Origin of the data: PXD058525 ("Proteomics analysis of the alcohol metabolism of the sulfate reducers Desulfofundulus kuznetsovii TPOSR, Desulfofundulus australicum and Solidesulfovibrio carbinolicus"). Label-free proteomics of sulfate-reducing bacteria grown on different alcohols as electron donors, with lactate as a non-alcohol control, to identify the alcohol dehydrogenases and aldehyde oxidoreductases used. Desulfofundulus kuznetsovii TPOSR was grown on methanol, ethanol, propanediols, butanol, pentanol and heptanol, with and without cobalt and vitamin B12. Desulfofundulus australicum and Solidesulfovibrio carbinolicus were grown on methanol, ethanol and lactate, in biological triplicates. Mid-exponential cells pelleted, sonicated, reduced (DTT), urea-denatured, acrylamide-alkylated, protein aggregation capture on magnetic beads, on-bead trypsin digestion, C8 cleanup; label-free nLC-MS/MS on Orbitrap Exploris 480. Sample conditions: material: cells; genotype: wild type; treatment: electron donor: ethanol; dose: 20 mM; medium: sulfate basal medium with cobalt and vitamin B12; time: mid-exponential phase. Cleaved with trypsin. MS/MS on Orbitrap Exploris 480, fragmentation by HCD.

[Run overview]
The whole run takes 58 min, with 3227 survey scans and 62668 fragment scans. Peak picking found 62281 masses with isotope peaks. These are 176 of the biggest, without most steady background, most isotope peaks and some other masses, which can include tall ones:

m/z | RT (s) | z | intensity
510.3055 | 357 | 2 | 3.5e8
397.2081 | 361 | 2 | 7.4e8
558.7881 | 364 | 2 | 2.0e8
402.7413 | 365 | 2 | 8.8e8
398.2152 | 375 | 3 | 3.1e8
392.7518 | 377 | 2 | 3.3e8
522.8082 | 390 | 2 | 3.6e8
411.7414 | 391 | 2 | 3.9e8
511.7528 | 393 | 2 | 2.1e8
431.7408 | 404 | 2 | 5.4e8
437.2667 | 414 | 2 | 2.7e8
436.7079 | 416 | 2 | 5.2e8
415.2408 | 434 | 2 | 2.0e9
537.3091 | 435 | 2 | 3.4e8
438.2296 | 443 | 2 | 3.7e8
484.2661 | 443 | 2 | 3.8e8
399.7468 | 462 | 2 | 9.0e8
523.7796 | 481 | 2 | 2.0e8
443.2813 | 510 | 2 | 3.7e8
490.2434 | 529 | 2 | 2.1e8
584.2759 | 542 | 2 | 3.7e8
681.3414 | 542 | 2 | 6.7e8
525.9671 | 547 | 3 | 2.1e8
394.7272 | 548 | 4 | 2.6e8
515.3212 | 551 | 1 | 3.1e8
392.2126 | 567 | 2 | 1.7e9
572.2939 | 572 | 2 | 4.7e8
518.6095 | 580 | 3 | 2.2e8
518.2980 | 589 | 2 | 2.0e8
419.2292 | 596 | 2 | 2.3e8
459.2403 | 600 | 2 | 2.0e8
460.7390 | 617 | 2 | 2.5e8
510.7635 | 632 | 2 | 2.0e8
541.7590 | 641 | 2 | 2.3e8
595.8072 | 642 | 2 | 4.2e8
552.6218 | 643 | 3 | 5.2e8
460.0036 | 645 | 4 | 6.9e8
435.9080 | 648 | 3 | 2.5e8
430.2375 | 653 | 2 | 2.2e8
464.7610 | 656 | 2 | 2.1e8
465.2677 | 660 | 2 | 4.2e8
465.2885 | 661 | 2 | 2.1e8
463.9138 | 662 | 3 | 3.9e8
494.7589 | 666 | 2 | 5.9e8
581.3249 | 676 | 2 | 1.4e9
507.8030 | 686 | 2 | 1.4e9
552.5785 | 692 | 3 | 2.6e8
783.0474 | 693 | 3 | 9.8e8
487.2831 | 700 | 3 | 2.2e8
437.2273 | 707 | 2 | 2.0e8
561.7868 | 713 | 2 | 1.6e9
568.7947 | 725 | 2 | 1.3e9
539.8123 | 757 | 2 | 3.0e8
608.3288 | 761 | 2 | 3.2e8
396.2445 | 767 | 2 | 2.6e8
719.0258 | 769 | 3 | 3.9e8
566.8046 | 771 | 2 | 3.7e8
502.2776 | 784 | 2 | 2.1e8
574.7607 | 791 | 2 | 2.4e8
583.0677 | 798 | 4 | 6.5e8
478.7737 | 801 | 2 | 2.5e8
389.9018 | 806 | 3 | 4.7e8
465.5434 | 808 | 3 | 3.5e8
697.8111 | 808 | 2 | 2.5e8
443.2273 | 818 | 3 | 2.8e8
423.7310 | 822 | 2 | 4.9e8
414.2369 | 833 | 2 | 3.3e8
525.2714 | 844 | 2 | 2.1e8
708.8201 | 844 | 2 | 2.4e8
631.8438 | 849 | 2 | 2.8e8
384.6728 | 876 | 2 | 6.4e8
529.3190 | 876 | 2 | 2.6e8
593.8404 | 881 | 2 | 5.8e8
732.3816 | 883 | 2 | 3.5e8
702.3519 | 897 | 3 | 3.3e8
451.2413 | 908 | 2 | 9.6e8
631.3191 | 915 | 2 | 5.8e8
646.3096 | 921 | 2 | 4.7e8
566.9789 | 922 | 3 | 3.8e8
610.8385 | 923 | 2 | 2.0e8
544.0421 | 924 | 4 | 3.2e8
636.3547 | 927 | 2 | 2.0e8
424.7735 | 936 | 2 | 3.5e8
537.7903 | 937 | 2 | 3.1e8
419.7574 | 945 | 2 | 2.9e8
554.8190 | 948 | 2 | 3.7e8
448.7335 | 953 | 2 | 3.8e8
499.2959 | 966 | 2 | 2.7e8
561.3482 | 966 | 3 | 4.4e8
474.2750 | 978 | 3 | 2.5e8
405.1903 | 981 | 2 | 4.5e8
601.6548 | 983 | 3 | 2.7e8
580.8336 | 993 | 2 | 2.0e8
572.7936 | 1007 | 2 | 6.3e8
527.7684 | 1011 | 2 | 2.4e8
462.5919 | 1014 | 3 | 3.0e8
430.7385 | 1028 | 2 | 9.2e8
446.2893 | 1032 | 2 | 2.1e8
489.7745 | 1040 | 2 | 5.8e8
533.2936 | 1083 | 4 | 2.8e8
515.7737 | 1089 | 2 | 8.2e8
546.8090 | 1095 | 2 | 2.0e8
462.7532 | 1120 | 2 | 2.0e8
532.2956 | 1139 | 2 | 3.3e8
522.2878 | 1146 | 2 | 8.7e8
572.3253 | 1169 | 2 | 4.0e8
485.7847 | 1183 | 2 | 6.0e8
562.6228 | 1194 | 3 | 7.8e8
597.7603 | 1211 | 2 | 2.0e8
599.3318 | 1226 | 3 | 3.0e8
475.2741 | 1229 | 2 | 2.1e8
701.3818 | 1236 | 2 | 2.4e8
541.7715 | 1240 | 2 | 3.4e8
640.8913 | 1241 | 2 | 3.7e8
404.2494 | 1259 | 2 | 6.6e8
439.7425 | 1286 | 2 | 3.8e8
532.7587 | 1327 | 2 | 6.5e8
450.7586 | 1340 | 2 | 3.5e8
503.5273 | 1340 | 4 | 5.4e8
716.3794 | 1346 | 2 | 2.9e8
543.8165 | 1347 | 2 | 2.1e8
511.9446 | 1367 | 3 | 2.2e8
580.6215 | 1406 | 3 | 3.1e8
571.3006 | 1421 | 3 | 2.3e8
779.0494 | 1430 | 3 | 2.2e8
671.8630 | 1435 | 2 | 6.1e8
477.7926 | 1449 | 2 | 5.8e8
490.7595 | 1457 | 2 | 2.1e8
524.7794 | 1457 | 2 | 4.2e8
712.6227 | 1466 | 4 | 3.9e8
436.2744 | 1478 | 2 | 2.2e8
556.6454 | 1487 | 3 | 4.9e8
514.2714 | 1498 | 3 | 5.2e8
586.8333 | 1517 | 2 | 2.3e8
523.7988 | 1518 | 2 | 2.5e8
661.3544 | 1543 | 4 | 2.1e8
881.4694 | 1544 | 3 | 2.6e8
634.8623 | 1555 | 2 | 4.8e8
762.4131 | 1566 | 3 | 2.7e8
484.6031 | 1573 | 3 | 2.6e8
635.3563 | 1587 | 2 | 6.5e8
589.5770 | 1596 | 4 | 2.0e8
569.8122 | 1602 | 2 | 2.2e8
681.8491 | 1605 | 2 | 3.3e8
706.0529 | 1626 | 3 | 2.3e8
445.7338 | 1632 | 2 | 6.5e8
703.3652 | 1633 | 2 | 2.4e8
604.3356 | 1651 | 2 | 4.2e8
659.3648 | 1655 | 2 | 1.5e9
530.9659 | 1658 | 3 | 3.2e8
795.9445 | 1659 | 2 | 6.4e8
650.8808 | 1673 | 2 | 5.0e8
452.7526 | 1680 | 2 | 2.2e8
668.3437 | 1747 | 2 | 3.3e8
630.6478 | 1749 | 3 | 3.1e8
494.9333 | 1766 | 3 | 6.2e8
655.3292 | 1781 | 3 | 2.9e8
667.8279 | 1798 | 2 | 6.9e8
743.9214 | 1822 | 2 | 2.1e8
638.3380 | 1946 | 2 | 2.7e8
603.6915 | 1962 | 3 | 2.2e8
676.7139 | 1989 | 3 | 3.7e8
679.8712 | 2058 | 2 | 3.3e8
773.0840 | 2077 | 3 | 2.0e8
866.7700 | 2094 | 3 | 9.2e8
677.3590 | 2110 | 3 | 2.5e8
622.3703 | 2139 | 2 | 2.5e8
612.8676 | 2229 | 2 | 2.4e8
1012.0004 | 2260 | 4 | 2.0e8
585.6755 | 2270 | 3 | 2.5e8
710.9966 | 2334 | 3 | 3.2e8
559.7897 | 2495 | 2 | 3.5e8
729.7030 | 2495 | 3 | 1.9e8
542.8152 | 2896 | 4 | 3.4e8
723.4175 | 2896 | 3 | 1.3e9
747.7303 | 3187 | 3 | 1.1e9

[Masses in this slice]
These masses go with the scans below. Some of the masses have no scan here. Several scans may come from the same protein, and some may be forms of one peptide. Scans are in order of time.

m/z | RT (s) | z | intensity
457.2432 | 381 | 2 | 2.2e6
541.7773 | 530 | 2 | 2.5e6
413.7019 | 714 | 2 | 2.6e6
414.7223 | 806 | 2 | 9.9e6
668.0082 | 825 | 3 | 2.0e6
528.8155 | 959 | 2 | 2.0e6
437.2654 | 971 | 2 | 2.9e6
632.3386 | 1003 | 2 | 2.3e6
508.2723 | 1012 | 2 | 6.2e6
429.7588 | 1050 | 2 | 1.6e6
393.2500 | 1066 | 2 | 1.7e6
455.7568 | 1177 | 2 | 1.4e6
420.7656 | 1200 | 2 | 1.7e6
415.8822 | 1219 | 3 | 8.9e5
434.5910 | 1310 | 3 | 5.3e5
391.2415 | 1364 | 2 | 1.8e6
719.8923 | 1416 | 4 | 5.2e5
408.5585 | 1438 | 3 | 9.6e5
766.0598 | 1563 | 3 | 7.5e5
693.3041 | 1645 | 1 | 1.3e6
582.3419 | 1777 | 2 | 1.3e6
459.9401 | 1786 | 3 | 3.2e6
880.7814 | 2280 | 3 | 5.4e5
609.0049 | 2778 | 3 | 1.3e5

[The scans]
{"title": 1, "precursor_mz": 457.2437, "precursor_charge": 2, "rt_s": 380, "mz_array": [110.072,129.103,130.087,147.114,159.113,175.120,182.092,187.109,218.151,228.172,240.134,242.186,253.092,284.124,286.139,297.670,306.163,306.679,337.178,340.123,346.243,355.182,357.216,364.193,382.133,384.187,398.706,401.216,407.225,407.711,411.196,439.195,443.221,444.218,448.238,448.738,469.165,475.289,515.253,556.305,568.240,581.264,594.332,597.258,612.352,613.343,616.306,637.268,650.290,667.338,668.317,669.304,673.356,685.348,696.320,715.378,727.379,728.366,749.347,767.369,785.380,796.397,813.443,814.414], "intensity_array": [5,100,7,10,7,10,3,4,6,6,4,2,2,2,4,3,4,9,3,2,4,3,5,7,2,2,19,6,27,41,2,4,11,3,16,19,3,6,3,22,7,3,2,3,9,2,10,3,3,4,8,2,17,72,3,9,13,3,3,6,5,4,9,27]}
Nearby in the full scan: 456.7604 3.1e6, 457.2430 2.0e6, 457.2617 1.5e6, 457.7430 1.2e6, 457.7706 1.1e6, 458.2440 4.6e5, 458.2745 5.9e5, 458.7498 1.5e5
Interpreted peaks:
  147.114 y1
  218.151 y2
  346.243 y3
  475.289 y4
  612.352 y5
  306.679 y5++
  727.379 y6
  364.193 y6++
  814.414 y7
  407.711 y7++
  187.109 b2
  439.195 b4
  568.240 b5
  767.369 b7
  384.187 b7++
  129.103 y1-H2O
  130.087 y1-NH3
  594.332 y5-H2O
  297.670 y5-H2O++
  355.182 y6-H2O++
  796.397 y7-H2O
  398.706 y7-H2O++
  284.124 b3-H2O
  159.113 a2
  448.238 parent-H2O++
  448.738 parent-NH3++
  110.072 H immonium
Hits:
- VSDHEKAK, 0.99
From: Amino acid-binding protein (C3Y92_11745, A0A4P6HMB4, Solidesulfovibrio carbinolicus)

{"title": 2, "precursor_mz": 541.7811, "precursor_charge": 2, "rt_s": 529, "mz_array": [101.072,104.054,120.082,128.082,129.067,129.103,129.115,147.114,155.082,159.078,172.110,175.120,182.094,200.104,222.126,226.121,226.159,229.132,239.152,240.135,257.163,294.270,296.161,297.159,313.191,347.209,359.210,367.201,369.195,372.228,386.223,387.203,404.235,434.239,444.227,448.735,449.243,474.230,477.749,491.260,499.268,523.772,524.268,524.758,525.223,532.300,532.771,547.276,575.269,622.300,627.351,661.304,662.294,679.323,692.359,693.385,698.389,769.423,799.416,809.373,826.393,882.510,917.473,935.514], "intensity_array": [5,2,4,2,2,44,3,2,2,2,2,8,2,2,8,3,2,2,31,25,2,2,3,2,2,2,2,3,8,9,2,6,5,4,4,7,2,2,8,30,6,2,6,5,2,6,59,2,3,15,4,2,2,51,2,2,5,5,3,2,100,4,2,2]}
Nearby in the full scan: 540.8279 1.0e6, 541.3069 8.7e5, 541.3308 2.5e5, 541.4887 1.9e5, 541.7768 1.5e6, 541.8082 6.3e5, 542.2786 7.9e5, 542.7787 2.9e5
Interpreted peaks:
  175.120 y1
  347.209 y3
  434.239 y4
  491.260 y5
  622.300 y6
  679.323 y7
  826.393 y8
  477.749 y9++
  257.163 b2
  404.235 b3
  229.132 y2-NH3
  474.230 y5-NH3
  662.294 y7-NH3
  809.373 y8-NH3
  239.152 b2-H2O
  240.135 b2-NH3
  386.223 b3-H2O
  387.203 b3-NH3
  444.227 b4-NH3
  575.269 b5-NH3
  101.072 a1
  532.771 parent-H2O++
  104.054 M immonium
  120.082 F immonium
  129.115 R immonium
Hits:
- QKFGMGSTAR, 0.90
From: Chemotaxis protein CheW (C3Y92_11450, A0A4P6HKY9, Solidesulfovibrio carbinolicus)
Apparently also in the isolation window: QALAASPAPQK (2+, m/z 541.31): y1 147.114, b2 200.104, b3 313.191, y3 372.228, y6 627.351, y7 698.389, y8 769.423, y9 882.510

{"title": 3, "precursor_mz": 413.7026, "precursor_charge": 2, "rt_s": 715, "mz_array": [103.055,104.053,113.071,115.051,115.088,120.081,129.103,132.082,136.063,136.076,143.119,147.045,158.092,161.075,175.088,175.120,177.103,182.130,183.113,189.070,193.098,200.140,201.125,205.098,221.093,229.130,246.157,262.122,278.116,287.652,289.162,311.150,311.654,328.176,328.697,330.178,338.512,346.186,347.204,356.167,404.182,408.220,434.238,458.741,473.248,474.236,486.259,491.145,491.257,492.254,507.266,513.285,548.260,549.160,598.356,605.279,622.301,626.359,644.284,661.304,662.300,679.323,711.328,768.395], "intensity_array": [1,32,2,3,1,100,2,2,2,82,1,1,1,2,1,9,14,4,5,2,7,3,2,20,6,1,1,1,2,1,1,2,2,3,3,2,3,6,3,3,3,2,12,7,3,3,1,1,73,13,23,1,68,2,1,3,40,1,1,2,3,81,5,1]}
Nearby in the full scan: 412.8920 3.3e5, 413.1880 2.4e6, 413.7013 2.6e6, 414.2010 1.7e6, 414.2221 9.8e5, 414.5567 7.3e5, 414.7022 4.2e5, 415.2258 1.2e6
Compared with scan 2, the neutral mass is about 256.16 Da lighter. The peaks in common include scan 2's y1, y3, y4, y5, y6 and y7.
Interpreted peaks:
  175.120 y1
  246.157 y2
  347.204 y3
  434.238 y4
  491.257 y5
  622.301 y6
  311.654 y6++
  679.323 y7
  205.098 b2
  158.092 y1-NH3
  229.130 y2-NH3
  330.178 y3-NH3
  473.248 y5-H2O
  474.236 y5-NH3
  605.279 y6-NH3
  662.300 y7-NH3
  177.103 a2
  161.075 int(GM-CO)
  189.070 int(GM)
  104.053 M immonium
  120.081 F immonium
Hits:
- FGMGSTAR, 0.90
From: Chemotaxis protein CheW (C3Y92_11450, A0A4P6HKY9, Solidesulfovibrio carbinolicus)

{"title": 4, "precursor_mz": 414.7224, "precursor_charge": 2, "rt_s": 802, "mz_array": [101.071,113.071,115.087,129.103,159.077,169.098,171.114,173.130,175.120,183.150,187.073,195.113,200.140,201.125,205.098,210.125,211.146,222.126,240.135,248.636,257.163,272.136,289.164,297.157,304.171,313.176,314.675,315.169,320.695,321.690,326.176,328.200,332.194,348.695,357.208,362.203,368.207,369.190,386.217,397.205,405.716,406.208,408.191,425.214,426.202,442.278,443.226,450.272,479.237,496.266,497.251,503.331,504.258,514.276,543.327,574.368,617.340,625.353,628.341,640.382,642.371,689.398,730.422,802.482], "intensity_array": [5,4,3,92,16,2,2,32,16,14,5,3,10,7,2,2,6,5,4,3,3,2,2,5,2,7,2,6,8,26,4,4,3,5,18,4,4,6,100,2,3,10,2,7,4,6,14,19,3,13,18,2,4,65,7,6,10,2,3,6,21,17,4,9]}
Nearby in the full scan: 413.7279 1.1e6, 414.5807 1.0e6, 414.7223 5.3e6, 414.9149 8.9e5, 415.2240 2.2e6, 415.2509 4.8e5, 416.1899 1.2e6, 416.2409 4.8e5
Interpreted peaks: none made
Hits: no peptide assigned

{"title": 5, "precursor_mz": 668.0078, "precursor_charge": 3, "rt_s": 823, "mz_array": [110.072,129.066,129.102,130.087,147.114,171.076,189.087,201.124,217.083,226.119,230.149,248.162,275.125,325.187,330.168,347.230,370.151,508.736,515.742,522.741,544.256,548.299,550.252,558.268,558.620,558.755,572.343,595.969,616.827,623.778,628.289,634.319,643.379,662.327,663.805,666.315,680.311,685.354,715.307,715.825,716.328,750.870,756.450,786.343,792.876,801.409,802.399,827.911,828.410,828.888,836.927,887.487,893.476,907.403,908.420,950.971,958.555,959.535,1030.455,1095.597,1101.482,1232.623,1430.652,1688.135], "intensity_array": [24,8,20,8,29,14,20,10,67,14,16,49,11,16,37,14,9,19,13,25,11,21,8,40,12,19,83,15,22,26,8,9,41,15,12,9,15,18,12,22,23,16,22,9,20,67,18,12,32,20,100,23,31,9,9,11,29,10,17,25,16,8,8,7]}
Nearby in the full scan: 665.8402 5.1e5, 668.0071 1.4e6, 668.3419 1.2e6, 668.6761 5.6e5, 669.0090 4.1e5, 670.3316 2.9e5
Interpreted peaks:
  147.114 y1
  248.162 y2
  347.230 y3
  572.343 y6
  643.379 y7
  756.450 y8
  887.487 y9
  958.555 y10
  1095.597 y11
  548.299 y11++
  616.827 y12++
  685.354 y13++
  750.870 y14++
  801.409 y15++
  836.927 y16++
  893.476 y17++
  950.971 y18++
  217.083 b2
  330.168 b3
  907.403 b8
  522.741 b9++
  623.778 b11++
  680.311 b12++
  1430.652 b13
  715.825 b13++
  792.876 b15++
  129.102 y1-H2O
  130.087 y1-NH3
  230.149 y2-H2O
  201.124 y4-NH3++
  827.911 y16-H2O++
  828.410 y16-NH3++
  189.087 a2
  662.327 parent-NH3+++
  129.066 int(GA)
  226.119 int(APG)
  275.125 int(HH)
  325.187 int(PGAV)
  110.072 H immonium
  716.328 b13++ 13C
Hits:
- TDIATMHHHAMIAPGAVTK, 0.99
From: Flagellar motor stator protein MotA (motA, A0A4P6HNI5, Solidesulfovibrio carbinolicus)

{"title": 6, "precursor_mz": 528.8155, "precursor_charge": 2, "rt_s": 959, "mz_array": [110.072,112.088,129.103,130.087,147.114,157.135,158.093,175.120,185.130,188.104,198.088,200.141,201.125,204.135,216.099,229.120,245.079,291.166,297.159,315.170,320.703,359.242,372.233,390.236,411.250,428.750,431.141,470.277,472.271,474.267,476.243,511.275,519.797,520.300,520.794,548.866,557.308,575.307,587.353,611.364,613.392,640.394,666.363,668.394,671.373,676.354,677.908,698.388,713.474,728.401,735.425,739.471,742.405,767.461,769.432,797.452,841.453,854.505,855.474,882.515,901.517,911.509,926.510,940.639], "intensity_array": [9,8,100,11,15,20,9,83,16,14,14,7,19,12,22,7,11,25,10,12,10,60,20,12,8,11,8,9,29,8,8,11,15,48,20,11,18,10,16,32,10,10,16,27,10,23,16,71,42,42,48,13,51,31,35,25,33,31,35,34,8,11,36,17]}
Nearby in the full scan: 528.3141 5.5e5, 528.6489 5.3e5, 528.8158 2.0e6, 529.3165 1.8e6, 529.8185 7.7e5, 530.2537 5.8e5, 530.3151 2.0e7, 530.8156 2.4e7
Interpreted peaks:
  175.120 y1
  359.242 y3
  474.267 y4
  587.353 y5
  372.233 y6++
  472.271 y8++
  185.130 b2
  470.277 b4
  698.388 b6
  769.432 b7
  882.515 b8
  158.093 y1-NH3
  854.505 y7-H2O
  855.474 y7-NH3
  926.510 y8-NH3
  157.135 a2
  520.300 parent-NH3++
  112.088 R-NH3 immonium
Hits:
- IAERLDALR, 0.99
From: Cytotoxic translational repressor of toxin-antitoxin stability system (C3Y92_06115, A0A4P6HNT6, Solidesulfovibrio carbinolicus)
Apparently also in the isolation window: NTVMSIVHR (2+, m/z 528.79): b2 216.099, b3 315.170, y3 411.250, y5 611.364, y6 742.405

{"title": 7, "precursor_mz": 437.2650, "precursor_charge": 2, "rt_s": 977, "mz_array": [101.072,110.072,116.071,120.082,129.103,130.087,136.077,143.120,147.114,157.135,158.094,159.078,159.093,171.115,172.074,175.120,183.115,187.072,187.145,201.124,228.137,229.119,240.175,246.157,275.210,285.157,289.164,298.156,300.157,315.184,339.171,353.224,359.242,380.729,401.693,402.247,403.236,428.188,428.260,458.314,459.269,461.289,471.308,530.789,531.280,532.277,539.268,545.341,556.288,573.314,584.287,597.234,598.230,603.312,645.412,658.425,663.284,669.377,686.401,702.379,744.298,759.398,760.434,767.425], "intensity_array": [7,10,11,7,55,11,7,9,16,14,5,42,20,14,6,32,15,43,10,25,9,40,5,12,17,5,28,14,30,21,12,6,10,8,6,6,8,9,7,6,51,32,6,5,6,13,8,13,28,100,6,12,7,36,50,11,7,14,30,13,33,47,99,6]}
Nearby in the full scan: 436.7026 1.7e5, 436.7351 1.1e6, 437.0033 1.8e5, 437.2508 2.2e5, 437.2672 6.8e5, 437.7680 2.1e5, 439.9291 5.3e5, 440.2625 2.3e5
Interpreted peaks:
  147.114 y1
  275.210 y2
  461.289 y3
  645.412 y5
  760.434 y6
  380.729 y6++
  229.119 b2
  300.157 b3
  129.103 y1-H2O
  130.087 y1-NH3
  201.124 a2
  428.260 parent-H2O++
  159.093 W immonium
Hits:
- LDAIWKK, 0.90
From: Uncharacterized protein (C3Y92_01665, A0A4P6HV63, Solidesulfovibrio carbinolicus)
Apparently also in the isolation window: DALNGLGGR (2+, m/z 436.74): y1 175.120, b2 187.072, y3 289.164, y4 402.247, y5 459.269, y6 573.314, y7 686.401

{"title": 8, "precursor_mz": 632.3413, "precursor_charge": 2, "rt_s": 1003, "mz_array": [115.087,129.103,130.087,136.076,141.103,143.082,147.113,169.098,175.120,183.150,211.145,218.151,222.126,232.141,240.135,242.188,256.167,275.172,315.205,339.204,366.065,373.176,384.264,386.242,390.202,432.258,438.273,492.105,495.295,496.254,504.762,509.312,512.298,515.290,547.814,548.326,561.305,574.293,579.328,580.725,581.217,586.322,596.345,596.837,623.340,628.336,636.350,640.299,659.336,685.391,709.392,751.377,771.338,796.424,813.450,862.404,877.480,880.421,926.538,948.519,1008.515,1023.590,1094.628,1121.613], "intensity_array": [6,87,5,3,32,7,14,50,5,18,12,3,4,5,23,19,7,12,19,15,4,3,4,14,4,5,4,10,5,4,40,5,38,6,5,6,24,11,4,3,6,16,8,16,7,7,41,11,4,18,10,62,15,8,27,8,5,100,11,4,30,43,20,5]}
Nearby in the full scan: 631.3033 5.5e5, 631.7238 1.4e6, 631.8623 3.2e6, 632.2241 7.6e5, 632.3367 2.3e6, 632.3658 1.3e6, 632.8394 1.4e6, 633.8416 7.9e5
Interpreted peaks:
  175.120 y1
  232.141 y2
  432.258 y4
  579.328 y5
  636.350 y6
  751.377 y7
  880.421 y8
  1008.515 y9
  504.762 y9++
  561.305 y10++
  143.082 b2
  256.167 b3
  384.264 b4
  628.336 b6
  862.404 y8-H2O
  495.295 b5-H2O
  115.087 a2
  623.340 parent-H2O++
  373.176 int(KEN[Deamidated])
Hits:
- AALKEN[Deamidated]GFTVGR, 0.99
From: Amino acid-binding protein (C3Y92_11745, A0A4P6HMB4, Solidesulfovibrio carbinolicus)

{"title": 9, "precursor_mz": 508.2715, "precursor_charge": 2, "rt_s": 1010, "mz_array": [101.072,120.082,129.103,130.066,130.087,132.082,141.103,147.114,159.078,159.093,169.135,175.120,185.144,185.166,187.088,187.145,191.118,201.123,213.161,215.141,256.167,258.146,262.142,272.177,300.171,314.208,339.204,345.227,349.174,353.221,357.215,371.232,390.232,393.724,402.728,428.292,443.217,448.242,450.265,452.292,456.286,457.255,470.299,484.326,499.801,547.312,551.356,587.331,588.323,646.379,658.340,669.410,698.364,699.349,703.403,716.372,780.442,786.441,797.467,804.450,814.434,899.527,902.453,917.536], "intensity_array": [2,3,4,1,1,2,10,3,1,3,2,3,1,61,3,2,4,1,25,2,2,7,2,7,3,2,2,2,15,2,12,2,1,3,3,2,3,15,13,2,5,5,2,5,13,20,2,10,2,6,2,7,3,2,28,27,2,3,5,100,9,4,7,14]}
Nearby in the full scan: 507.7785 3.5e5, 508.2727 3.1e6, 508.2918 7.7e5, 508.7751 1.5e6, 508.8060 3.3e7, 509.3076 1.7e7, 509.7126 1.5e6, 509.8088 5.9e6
Interpreted peaks:
  175.120 y1
  345.227 y3
  587.331 y5
  716.372 y6
  902.453 y7
  300.171 b2
  698.364 y6-H2O
  699.349 y6-NH3
  443.217 y7-NH3++
  272.177 a2
  101.072 Q immonium
  159.093 W immonium
Hits:
- LWENQVAR, 0.90
From: Metal-dependent carboxypeptidase (C3Y92_08940, A0A4P6HLB2, Solidesulfovibrio carbinolicus)
Apparently also in the isolation window: VLTGVVVSDK (2+, m/z 508.81): y1 147.114, b2 213.161, y2 262.142, b3 314.208, y3 349.174, b4 371.232, y4 448.242, b5 470.299, y5 547.312, y6 646.379, y7 703.403, y8 804.450, y9 917.536

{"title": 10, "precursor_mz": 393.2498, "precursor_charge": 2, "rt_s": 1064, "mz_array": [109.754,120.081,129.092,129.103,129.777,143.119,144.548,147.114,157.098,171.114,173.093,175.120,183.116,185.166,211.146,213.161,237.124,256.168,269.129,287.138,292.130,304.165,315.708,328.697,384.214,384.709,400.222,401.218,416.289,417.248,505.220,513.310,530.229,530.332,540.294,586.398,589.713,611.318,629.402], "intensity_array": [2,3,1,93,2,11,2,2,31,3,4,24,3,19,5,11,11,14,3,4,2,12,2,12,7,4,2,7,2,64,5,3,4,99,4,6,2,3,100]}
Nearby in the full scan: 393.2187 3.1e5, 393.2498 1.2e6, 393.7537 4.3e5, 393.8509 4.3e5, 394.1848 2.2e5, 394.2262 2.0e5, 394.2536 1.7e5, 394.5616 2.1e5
Interpreted peaks:
  175.120 y1
  304.165 y2
  417.248 y3
  530.332 y4
  629.402 y5
  157.098 b2
  256.168 b3
  287.138 y2-NH3
  400.222 y3-NH3
  513.310 y4-NH3
  129.103 a2
  185.166 int(VL-CO)
  213.161 int(VL)
Hits:
- GVVLIER, 0.99
From: NUDIX hydrolase (C3Y92_11015, A0A4P6I5V6, Solidesulfovibrio carbinolicus)

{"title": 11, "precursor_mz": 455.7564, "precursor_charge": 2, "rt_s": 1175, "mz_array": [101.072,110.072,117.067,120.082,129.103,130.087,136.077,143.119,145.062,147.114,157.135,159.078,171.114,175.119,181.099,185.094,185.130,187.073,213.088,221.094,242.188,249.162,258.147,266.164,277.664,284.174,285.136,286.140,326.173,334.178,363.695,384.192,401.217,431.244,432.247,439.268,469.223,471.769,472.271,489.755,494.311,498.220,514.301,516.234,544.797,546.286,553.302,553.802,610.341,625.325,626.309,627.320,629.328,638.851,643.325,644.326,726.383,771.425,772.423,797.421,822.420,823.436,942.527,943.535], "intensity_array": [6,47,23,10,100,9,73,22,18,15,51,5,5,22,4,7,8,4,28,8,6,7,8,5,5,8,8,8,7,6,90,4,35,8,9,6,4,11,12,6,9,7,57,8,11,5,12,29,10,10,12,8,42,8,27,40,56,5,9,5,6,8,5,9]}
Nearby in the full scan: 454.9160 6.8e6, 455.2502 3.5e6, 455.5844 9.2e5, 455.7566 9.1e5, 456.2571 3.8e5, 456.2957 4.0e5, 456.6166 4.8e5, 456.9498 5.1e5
Interpreted peaks:
  175.119 y1
  401.217 y3
  514.301 y4
  629.328 y5
  726.383 y6
  363.695 y6++
  185.130 b2
  384.192 y3-NH3
  157.135 a2
  326.173 int(IPD)
Hits:
- AIPDLPER, 0.95
From: Metal-dependent carboxypeptidase (C3Y92_08940, A0A4P6HLB2, Solidesulfovibrio carbinolicus)

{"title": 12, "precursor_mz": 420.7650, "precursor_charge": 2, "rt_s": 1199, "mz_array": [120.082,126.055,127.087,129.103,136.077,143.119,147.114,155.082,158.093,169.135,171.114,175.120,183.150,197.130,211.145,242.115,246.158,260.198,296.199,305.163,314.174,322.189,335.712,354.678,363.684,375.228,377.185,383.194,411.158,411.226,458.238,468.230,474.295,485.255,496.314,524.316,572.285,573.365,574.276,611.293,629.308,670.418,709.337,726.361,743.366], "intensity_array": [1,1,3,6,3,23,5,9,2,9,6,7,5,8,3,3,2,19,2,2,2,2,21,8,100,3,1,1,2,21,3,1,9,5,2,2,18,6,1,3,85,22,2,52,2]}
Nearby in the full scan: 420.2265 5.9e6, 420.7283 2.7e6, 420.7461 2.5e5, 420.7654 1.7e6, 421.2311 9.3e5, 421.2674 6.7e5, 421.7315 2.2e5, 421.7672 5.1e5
Interpreted peaks:
  147.114 y1
  260.198 y2
  375.228 y3
  474.295 y4
  573.365 y5
  670.418 y6
  335.712 y6++
  171.114 b2
  129.103 y1-H2O
  143.119 a2
  296.199 int(VPV)
  314.174 int(VVD)
  411.226 int(PVVD)
Hits:
- AVPVVDLK, 0.99
From: Chemotaxis protein CheW (C3Y92_11450, A0A4P6HKY9, Solidesulfovibrio carbinolicus)
Apparently also in the isolation window: IPGSYFR (2+, m/z 420.23): y1 175.120, b2 211.145, y2 322.189, y3 485.255, y4 572.285, y5 629.308, y6 726.361

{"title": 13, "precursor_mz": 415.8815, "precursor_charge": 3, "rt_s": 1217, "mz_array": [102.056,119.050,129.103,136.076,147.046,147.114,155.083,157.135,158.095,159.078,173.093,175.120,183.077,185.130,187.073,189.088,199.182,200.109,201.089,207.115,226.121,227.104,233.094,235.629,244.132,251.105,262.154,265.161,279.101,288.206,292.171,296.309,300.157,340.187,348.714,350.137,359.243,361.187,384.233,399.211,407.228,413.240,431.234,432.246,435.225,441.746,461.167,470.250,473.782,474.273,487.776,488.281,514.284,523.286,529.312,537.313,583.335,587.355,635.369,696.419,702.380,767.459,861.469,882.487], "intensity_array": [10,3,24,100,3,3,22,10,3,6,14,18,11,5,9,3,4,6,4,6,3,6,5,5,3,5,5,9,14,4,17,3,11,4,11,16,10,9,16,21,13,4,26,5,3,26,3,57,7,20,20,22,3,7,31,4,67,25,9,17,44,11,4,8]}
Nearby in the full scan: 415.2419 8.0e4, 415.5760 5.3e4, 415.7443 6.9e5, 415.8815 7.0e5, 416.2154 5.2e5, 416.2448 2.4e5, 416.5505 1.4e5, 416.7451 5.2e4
Interpreted peaks:
  175.120 y1
  262.154 y2
  399.211 y3
  200.109 y3++
  470.250 y4
  235.629 y4++
  583.335 y5
  292.171 y5++
  696.419 y6
  348.714 y6++
  767.459 y7
  384.233 y7++
  882.487 y8
  441.746 y8++
  201.089 b2
  158.095 y1-NH3
  183.077 b2-H2O
  461.167 b4-H2O
  102.056 a1
  173.093 a2
  157.135 int(AL-CO)
  159.078 int(DA-CO)
  185.130 int(AL)
  187.073 int(DA)
  251.105 int(YD-CO)
  279.101 int(YD)
  300.157 int(DAL)
  350.137 int(AYD)
  413.240 int(DALL)
  136.076 Y immonium
Hits:
- EAYDALLAHSR, 0.99
From: Metal-dependent carboxypeptidase (C3Y92_08940, A0A4P6HLB2, Solidesulfovibrio carbinolicus)

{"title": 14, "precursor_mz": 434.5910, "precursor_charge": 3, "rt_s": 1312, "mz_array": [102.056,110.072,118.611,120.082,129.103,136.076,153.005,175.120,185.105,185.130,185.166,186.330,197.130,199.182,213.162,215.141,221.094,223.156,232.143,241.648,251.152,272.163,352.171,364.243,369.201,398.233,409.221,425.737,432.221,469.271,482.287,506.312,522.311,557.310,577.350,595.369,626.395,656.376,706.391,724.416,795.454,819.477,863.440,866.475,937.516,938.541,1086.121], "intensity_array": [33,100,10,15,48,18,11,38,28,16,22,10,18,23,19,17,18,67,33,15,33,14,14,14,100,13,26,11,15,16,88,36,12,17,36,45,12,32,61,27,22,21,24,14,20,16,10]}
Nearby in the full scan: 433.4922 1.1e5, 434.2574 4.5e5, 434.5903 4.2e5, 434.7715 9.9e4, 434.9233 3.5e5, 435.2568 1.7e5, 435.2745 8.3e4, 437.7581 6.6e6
Interpreted peaks:
  175.120 y1
  232.143 y2
  369.201 y3
  185.105 y3++
  482.287 y4
  241.648 y4++
  595.369 y5
  724.416 y6
  795.454 y7
  398.233 y7++
  937.516 y9
  469.271 y9++
  251.152 b2
  364.243 b3
  506.312 b5
  577.350 b6
  706.391 b7
  819.477 b8
  352.171 y3-NH3
  223.156 a2
  185.130 int(LA)
  102.056 E immonium
  110.072 H immonium
Hits:
- HLLAAAELLHGR isolated at M+1, 0.99
From: Glycosyl transferase family 1 domain-containing protein (C3Y92_18905, A0A4P6HQ00, Solidesulfovibrio carbinolicus)

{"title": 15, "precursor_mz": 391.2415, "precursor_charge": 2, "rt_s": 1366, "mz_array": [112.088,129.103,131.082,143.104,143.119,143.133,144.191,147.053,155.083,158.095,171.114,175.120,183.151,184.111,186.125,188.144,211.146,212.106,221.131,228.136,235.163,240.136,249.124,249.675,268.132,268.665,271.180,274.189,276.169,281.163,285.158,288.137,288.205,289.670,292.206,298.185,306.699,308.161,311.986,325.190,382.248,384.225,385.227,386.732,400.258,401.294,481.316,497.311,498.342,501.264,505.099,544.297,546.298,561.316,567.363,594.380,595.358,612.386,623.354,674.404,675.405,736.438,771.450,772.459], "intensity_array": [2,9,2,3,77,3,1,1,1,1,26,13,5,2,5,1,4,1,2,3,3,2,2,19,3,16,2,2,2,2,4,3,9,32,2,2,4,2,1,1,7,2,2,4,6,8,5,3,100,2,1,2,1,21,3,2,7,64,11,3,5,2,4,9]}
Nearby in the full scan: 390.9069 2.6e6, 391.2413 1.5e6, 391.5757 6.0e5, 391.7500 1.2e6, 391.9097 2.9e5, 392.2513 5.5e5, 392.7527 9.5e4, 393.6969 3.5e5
Interpreted peaks: none made
Hits: no confident match

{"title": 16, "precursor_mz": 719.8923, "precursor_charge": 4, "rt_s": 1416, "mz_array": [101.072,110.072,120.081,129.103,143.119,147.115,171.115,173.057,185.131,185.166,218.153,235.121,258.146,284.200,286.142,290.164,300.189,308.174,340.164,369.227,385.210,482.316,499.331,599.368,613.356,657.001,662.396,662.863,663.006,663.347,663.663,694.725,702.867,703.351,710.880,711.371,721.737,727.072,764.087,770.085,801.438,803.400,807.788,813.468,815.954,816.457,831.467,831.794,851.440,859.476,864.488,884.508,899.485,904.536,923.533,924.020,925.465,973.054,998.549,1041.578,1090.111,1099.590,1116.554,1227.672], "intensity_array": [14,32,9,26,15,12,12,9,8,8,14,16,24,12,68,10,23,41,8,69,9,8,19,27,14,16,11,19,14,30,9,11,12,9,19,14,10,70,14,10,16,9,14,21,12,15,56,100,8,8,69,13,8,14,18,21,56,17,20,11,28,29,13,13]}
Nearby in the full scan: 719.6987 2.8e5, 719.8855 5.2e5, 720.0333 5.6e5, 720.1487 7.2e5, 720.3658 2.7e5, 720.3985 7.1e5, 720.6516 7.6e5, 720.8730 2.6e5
Interpreted peaks:
  147.115 y1
  218.153 y2
  499.331 y5
  662.396 y6
  904.536 y8
  815.954 y15++
  973.054 y18++
  1041.578 y19++
  694.725 y19+++
  1090.111 y20++
  727.072 y20+++
  770.085 y21+++
  807.788 y22+++
  831.467 y23+++
  864.488 y24+++
  173.057 b2
  286.142 b3
  385.210 b4
  129.103 y1-H2O
  1099.590 b21-NH3++
  258.146 a3
  284.200 int(IVA)
  101.072 Q immonium
  110.072 H immonium
  816.457 y15++ 13C
Hits:
- DGIVALEPHVSKPEQSATLNKYPAIAK, 0.90
From: Flagellar motor stator protein MotA (motA, A0A4P6HNI5, Solidesulfovibrio carbinolicus)
Apparently also in the isolation window: NPQTNASIMLPPR (2+, m/z 719.88): b3 340.164, y3 369.227, y4 482.316, y5 613.356, y8 884.508, y11 1227.672

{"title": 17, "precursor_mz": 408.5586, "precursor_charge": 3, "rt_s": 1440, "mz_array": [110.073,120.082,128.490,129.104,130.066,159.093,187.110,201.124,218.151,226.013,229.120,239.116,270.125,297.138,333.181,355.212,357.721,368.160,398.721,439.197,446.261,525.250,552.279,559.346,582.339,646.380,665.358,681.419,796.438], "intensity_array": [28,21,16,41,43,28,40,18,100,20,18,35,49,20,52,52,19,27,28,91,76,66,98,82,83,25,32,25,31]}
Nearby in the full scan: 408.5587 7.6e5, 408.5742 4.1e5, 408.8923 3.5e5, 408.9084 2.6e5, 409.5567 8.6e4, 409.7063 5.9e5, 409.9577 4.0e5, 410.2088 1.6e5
Interpreted peaks:
  218.151 y2
  355.212 y3
  582.339 y5
  796.438 y7
  398.721 y7++
  129.104 y1-H2O
  201.124 y2-NH3
  446.261 y8-H2O++
  297.138 b2-H2O
  525.250 b4-H2O
  229.120 int(LD)
  110.073 H immonium
  159.093 W immonium
Hits:
- QWLDVNIHAK, 0.90
From: Metal-dependent carboxypeptidase (C3Y92_08940, A0A4P6HLB2, Solidesulfovibrio carbinolicus)
Apparently also in the isolation window: THEALILLDAK (3+, m/z 408.58): b2 239.116, y3 333.181, b3 368.160, b4 439.197, b5 552.279, y5 559.346

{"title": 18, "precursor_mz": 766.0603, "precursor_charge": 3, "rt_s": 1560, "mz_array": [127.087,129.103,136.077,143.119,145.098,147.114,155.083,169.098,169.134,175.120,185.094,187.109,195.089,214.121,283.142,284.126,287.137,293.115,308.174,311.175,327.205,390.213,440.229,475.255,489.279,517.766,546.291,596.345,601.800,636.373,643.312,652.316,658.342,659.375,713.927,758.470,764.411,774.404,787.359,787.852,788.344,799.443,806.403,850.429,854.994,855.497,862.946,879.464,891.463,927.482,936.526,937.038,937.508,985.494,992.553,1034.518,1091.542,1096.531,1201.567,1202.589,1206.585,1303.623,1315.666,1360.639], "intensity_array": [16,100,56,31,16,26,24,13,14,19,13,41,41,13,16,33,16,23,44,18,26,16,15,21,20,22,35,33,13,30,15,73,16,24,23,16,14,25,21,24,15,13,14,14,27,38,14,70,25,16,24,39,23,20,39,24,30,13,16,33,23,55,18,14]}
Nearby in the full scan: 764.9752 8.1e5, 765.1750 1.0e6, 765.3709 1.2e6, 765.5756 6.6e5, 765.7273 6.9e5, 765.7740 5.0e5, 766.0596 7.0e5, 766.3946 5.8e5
Interpreted peaks:
  147.114 y1
  475.255 y4
  546.291 y5
  659.375 y6
  774.404 y7
  1034.518 y9
  517.766 y9++
  1091.542 y10
  1206.585 y11
  1303.623 y12
  652.316 y12++
  850.429 y16++
  596.345 b6
  879.464 b9
  440.229 b9++
  992.553 b10
  129.103 y1-H2O
  643.312 y12-H2O++
  284.126 int(DAP)
  136.077 Y immonium
Hits:
- IKDAPAPADLPDGPYDIAAQEK isolated at M+1, 0.99
From: Metal-dependent carboxypeptidase (C3Y92_08940, A0A4P6HLB2, Solidesulfovibrio carbinolicus)

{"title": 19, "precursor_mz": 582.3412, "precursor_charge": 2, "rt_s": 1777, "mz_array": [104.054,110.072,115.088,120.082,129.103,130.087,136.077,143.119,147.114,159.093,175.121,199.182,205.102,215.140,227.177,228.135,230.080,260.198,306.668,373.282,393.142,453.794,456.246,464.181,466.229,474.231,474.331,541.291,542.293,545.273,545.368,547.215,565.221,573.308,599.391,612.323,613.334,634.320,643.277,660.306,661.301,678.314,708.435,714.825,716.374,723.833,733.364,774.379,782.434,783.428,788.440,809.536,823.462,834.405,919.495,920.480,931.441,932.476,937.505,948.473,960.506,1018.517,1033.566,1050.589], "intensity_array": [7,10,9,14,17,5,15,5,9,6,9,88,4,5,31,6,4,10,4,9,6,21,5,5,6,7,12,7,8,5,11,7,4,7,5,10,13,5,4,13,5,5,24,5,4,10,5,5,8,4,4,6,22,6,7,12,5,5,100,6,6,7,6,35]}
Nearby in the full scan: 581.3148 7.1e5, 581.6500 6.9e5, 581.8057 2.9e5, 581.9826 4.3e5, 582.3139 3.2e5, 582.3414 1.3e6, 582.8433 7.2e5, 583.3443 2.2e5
Interpreted peaks:
  147.114 y1
  260.198 y2
  373.282 y3
  474.331 y4
  545.368 y5
  708.435 y6
  823.462 y7
  937.505 y8
  1050.589 y9
  227.177 b2
  456.246 b4
  129.103 y1-H2O
  130.087 y1-NH3
  919.495 y8-H2O
  920.480 y8-NH3
  1033.566 y9-NH3
  774.379 b7-NH3
  199.182 a2
  215.140 int(TL)
  228.135 int(LN)
  230.080 int(ND)
  393.142 int(NDY)
  464.181 int(NDYA)
  136.077 Y immonium
Hits:
- ILNDYATLLK, 0.99
From: NUDIX hydrolase (C3Y92_11015, A0A4P6I5V6, Solidesulfovibrio carbinolicus)
Apparently also in the isolation window: EFRVPSIMGLAGATHR (3+, m/z 581.31): y1 175.121, y5 541.291, y6 612.323, b6 716.374, y8 782.434, b8 960.506

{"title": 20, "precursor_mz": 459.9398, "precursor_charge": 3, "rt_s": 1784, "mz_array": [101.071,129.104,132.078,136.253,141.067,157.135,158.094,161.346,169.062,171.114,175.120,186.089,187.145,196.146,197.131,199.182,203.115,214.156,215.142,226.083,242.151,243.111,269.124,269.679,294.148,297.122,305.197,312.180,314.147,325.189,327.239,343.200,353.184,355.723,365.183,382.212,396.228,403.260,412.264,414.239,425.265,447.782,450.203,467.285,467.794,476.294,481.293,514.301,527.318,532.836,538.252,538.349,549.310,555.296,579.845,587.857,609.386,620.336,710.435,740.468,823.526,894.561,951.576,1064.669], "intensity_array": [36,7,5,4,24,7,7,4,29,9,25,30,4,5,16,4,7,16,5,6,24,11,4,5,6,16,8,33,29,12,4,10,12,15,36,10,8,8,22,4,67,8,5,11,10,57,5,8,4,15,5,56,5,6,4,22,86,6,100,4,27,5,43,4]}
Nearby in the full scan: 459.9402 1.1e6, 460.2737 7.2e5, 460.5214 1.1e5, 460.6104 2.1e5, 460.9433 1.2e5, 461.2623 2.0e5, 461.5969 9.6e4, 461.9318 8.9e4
Interpreted peaks:
  175.120 y1
  312.180 y2
  425.265 y3
  538.349 y4
  269.679 y4++
  609.386 y5
  305.197 y5++
  710.435 y6
  355.723 y6++
  823.526 y7
  412.264 y7++
  894.561 y8
  447.782 y8++
  951.576 y9
  476.294 y9++
  1064.669 y10
  532.836 y10++
  186.089 b2
  314.147 b3
  555.296 b6
  403.260 y7-H2O++
  467.285 y9-H2O++
  587.857 y11-H2O++
  169.062 b2-NH3
  297.122 b3-NH3
  158.094 a2
  171.114 int(IG)
  187.145 int(LT-CO)
  197.131 int(LT-H2O)
  214.156 int(QI-CO)
  215.142 int(LT)
  242.151 int(QI)
  243.111 int(NQ)
  343.200 int(GALT)
  101.071 Q immonium
Hits:
- ANQIGALTAILHR, 0.99
From: Metal-dependent carboxypeptidase (C3Y92_08940, A0A4P6HLB2, Solidesulfovibrio carbinolicus)

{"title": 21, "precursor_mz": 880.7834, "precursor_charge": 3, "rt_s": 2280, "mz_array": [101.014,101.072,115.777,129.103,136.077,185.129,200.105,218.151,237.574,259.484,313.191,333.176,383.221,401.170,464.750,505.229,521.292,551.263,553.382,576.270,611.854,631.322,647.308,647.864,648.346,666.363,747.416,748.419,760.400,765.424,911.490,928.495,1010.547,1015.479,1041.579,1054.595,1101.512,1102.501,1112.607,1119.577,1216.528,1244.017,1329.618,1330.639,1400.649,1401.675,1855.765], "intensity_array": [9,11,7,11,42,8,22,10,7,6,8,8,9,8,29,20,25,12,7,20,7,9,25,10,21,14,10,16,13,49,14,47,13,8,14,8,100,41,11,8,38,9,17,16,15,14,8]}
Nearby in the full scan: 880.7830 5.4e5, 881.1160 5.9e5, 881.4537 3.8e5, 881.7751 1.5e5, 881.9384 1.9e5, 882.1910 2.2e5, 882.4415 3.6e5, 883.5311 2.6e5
Interpreted peaks:
  218.151 y2
  333.176 y3
  505.229 y5
  576.270 y6
  647.308 y7
  760.400 y8
  1101.512 y11
  551.263 y11++
  1216.528 y12
  1329.618 y13
  1400.649 y14
  666.363 b6
  765.424 b7
  383.221 b7++
  928.495 b8
  464.750 b8++
  1041.579 b9
  521.292 b9++
  1112.607 b10
  129.103 y1-H2O
  648.346 b6-H2O
  747.416 b7-H2O
  101.072 a1
  185.129 int(IA)
  200.105 int(AQ)
  313.191 int(IAQ)
  136.077 Y immonium
Hits:
- QHTLSVVYIAQALDPDELAAGDDAK, 0.98
From: NUDIX hydrolase (C3Y92_11015, A0A4P6I5V6, Solidesulfovibrio carbinolicus)

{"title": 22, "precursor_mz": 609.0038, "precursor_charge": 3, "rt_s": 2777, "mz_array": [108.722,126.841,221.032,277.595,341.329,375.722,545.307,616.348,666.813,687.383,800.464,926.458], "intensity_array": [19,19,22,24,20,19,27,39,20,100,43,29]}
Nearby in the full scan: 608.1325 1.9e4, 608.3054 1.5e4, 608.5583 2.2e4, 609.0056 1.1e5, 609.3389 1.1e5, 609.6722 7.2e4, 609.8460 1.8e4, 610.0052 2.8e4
Interpreted peaks:
  545.307 y5
  616.348 y6
  687.383 y7
  800.464 y8
  926.458 b10
Hits:
- AGAADQALVEVLAADLAAR, 0.90
From: Adenylate cyclase (C3Y92_11700, A0A4P6HKZ8, Solidesulfovibrio carbinolicus)

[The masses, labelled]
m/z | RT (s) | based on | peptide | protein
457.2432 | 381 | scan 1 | VSDHEKAK | Amino acid-binding protein (A0A4P6HMB4)
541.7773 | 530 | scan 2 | QKFGMGSTAR | Chemotaxis protein CheW (A0A4P6HKY9)
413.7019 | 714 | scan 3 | FGMGSTAR | Chemotaxis protein CheW (A0A4P6HKY9)
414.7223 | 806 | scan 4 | unknown | -
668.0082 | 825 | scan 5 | TDIATMHHHAMIAPGAVTK | motA
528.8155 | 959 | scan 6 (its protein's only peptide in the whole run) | IAERLDALR | Cytotoxic translational repressor of toxin-antitoxin stability system (A0A4P6HNT6) (rests on one peptide)
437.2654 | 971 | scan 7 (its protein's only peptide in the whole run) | LDAIWKK | Uncharacterized protein (A0A4P6HV63) (rests on one peptide)
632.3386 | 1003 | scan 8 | AALKEN[Deamidated]GFTVGR | Amino acid-binding protein (A0A4P6HMB4)
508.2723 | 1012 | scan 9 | LWENQVAR | Metal-dependent carboxypeptidase (A0A4P6HLB2)
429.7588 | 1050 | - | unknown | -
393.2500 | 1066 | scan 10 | GVVLIER | NUDIX hydrolase (A0A4P6I5V6)
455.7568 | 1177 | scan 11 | AIPDLPER | Metal-dependent carboxypeptidase (A0A4P6HLB2)
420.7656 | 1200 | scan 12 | AVPVVDLK | Chemotaxis protein CheW (A0A4P6HKY9)
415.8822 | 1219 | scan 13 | EAYDALLAHSR | Metal-dependent carboxypeptidase (A0A4P6HLB2)
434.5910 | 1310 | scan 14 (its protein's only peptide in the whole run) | HLLAAAELLHGR isolated at M+1 | Glycosyl transferase family 1 domain-containing protein (A0A4P6HQ00) (rests on one peptide)
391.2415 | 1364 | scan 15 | unknown | -
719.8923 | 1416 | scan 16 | DGIVALEPHVSKPEQSATLNKYPAIAK | motA
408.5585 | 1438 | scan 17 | QWLDVNIHAK | Metal-dependent carboxypeptidase (A0A4P6HLB2)
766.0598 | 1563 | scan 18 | IKDAPAPADLPDGPYDIAAQEK isolated at M+1 | Metal-dependent carboxypeptidase (A0A4P6HLB2)
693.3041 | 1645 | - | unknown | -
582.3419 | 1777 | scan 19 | ILNDYATLLK | NUDIX hydrolase (A0A4P6I5V6)
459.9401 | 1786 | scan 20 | ANQIGALTAILHR | Metal-dependent carboxypeptidase (A0A4P6HLB2)
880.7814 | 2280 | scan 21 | QHTLSVVYIAQALDPDELAAGDDAK | NUDIX hydrolase (A0A4P6I5V6)
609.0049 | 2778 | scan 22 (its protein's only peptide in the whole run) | AGAADQALVEVLAADLAAR | Adenylate cyclase (A0A4P6HKZ8) (rests on one peptide)

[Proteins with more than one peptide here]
- Scans 1 and 8: 2 peptides of Amino acid-binding protein (C3Y92_11745, A0A4P6HMB4, Solidesulfovibrio carbinolicus). These scans cover residues 49-68 of its 143 residues.
- Scans 2, 3 and 12: 3 peptides of Chemotaxis protein CheW (C3Y92_11450, A0A4P6HKY9, Solidesulfovibrio carbinolicus). These scans cover residues 58-75 of its 170 residues.
- Scans 5 and 16: 2 peptides of Flagellar motor stator protein MotA (motA, A0A4P6HNI5, Solidesulfovibrio carbinolicus). These scans cover residues 92-118 and 149-167 of its 284 residues.
- Scans 9, 11, 13, 17, 18 and 20: 6 peptides of Metal-dependent carboxypeptidase (C3Y92_08940, A0A4P6HLB2, Solidesulfovibrio carbinolicus). These scans cover residues 5-15, 44-56, 190-211, 301-308, 437-444 and 455-464 of its 501 residues.
- Scans 10, 19 and 21: 3 peptides of NUDIX hydrolase (C3Y92_11015, A0A4P6I5V6, Solidesulfovibrio carbinolicus). These scans cover residues 34-40, 94-118 and 139-148 of its 153 residues.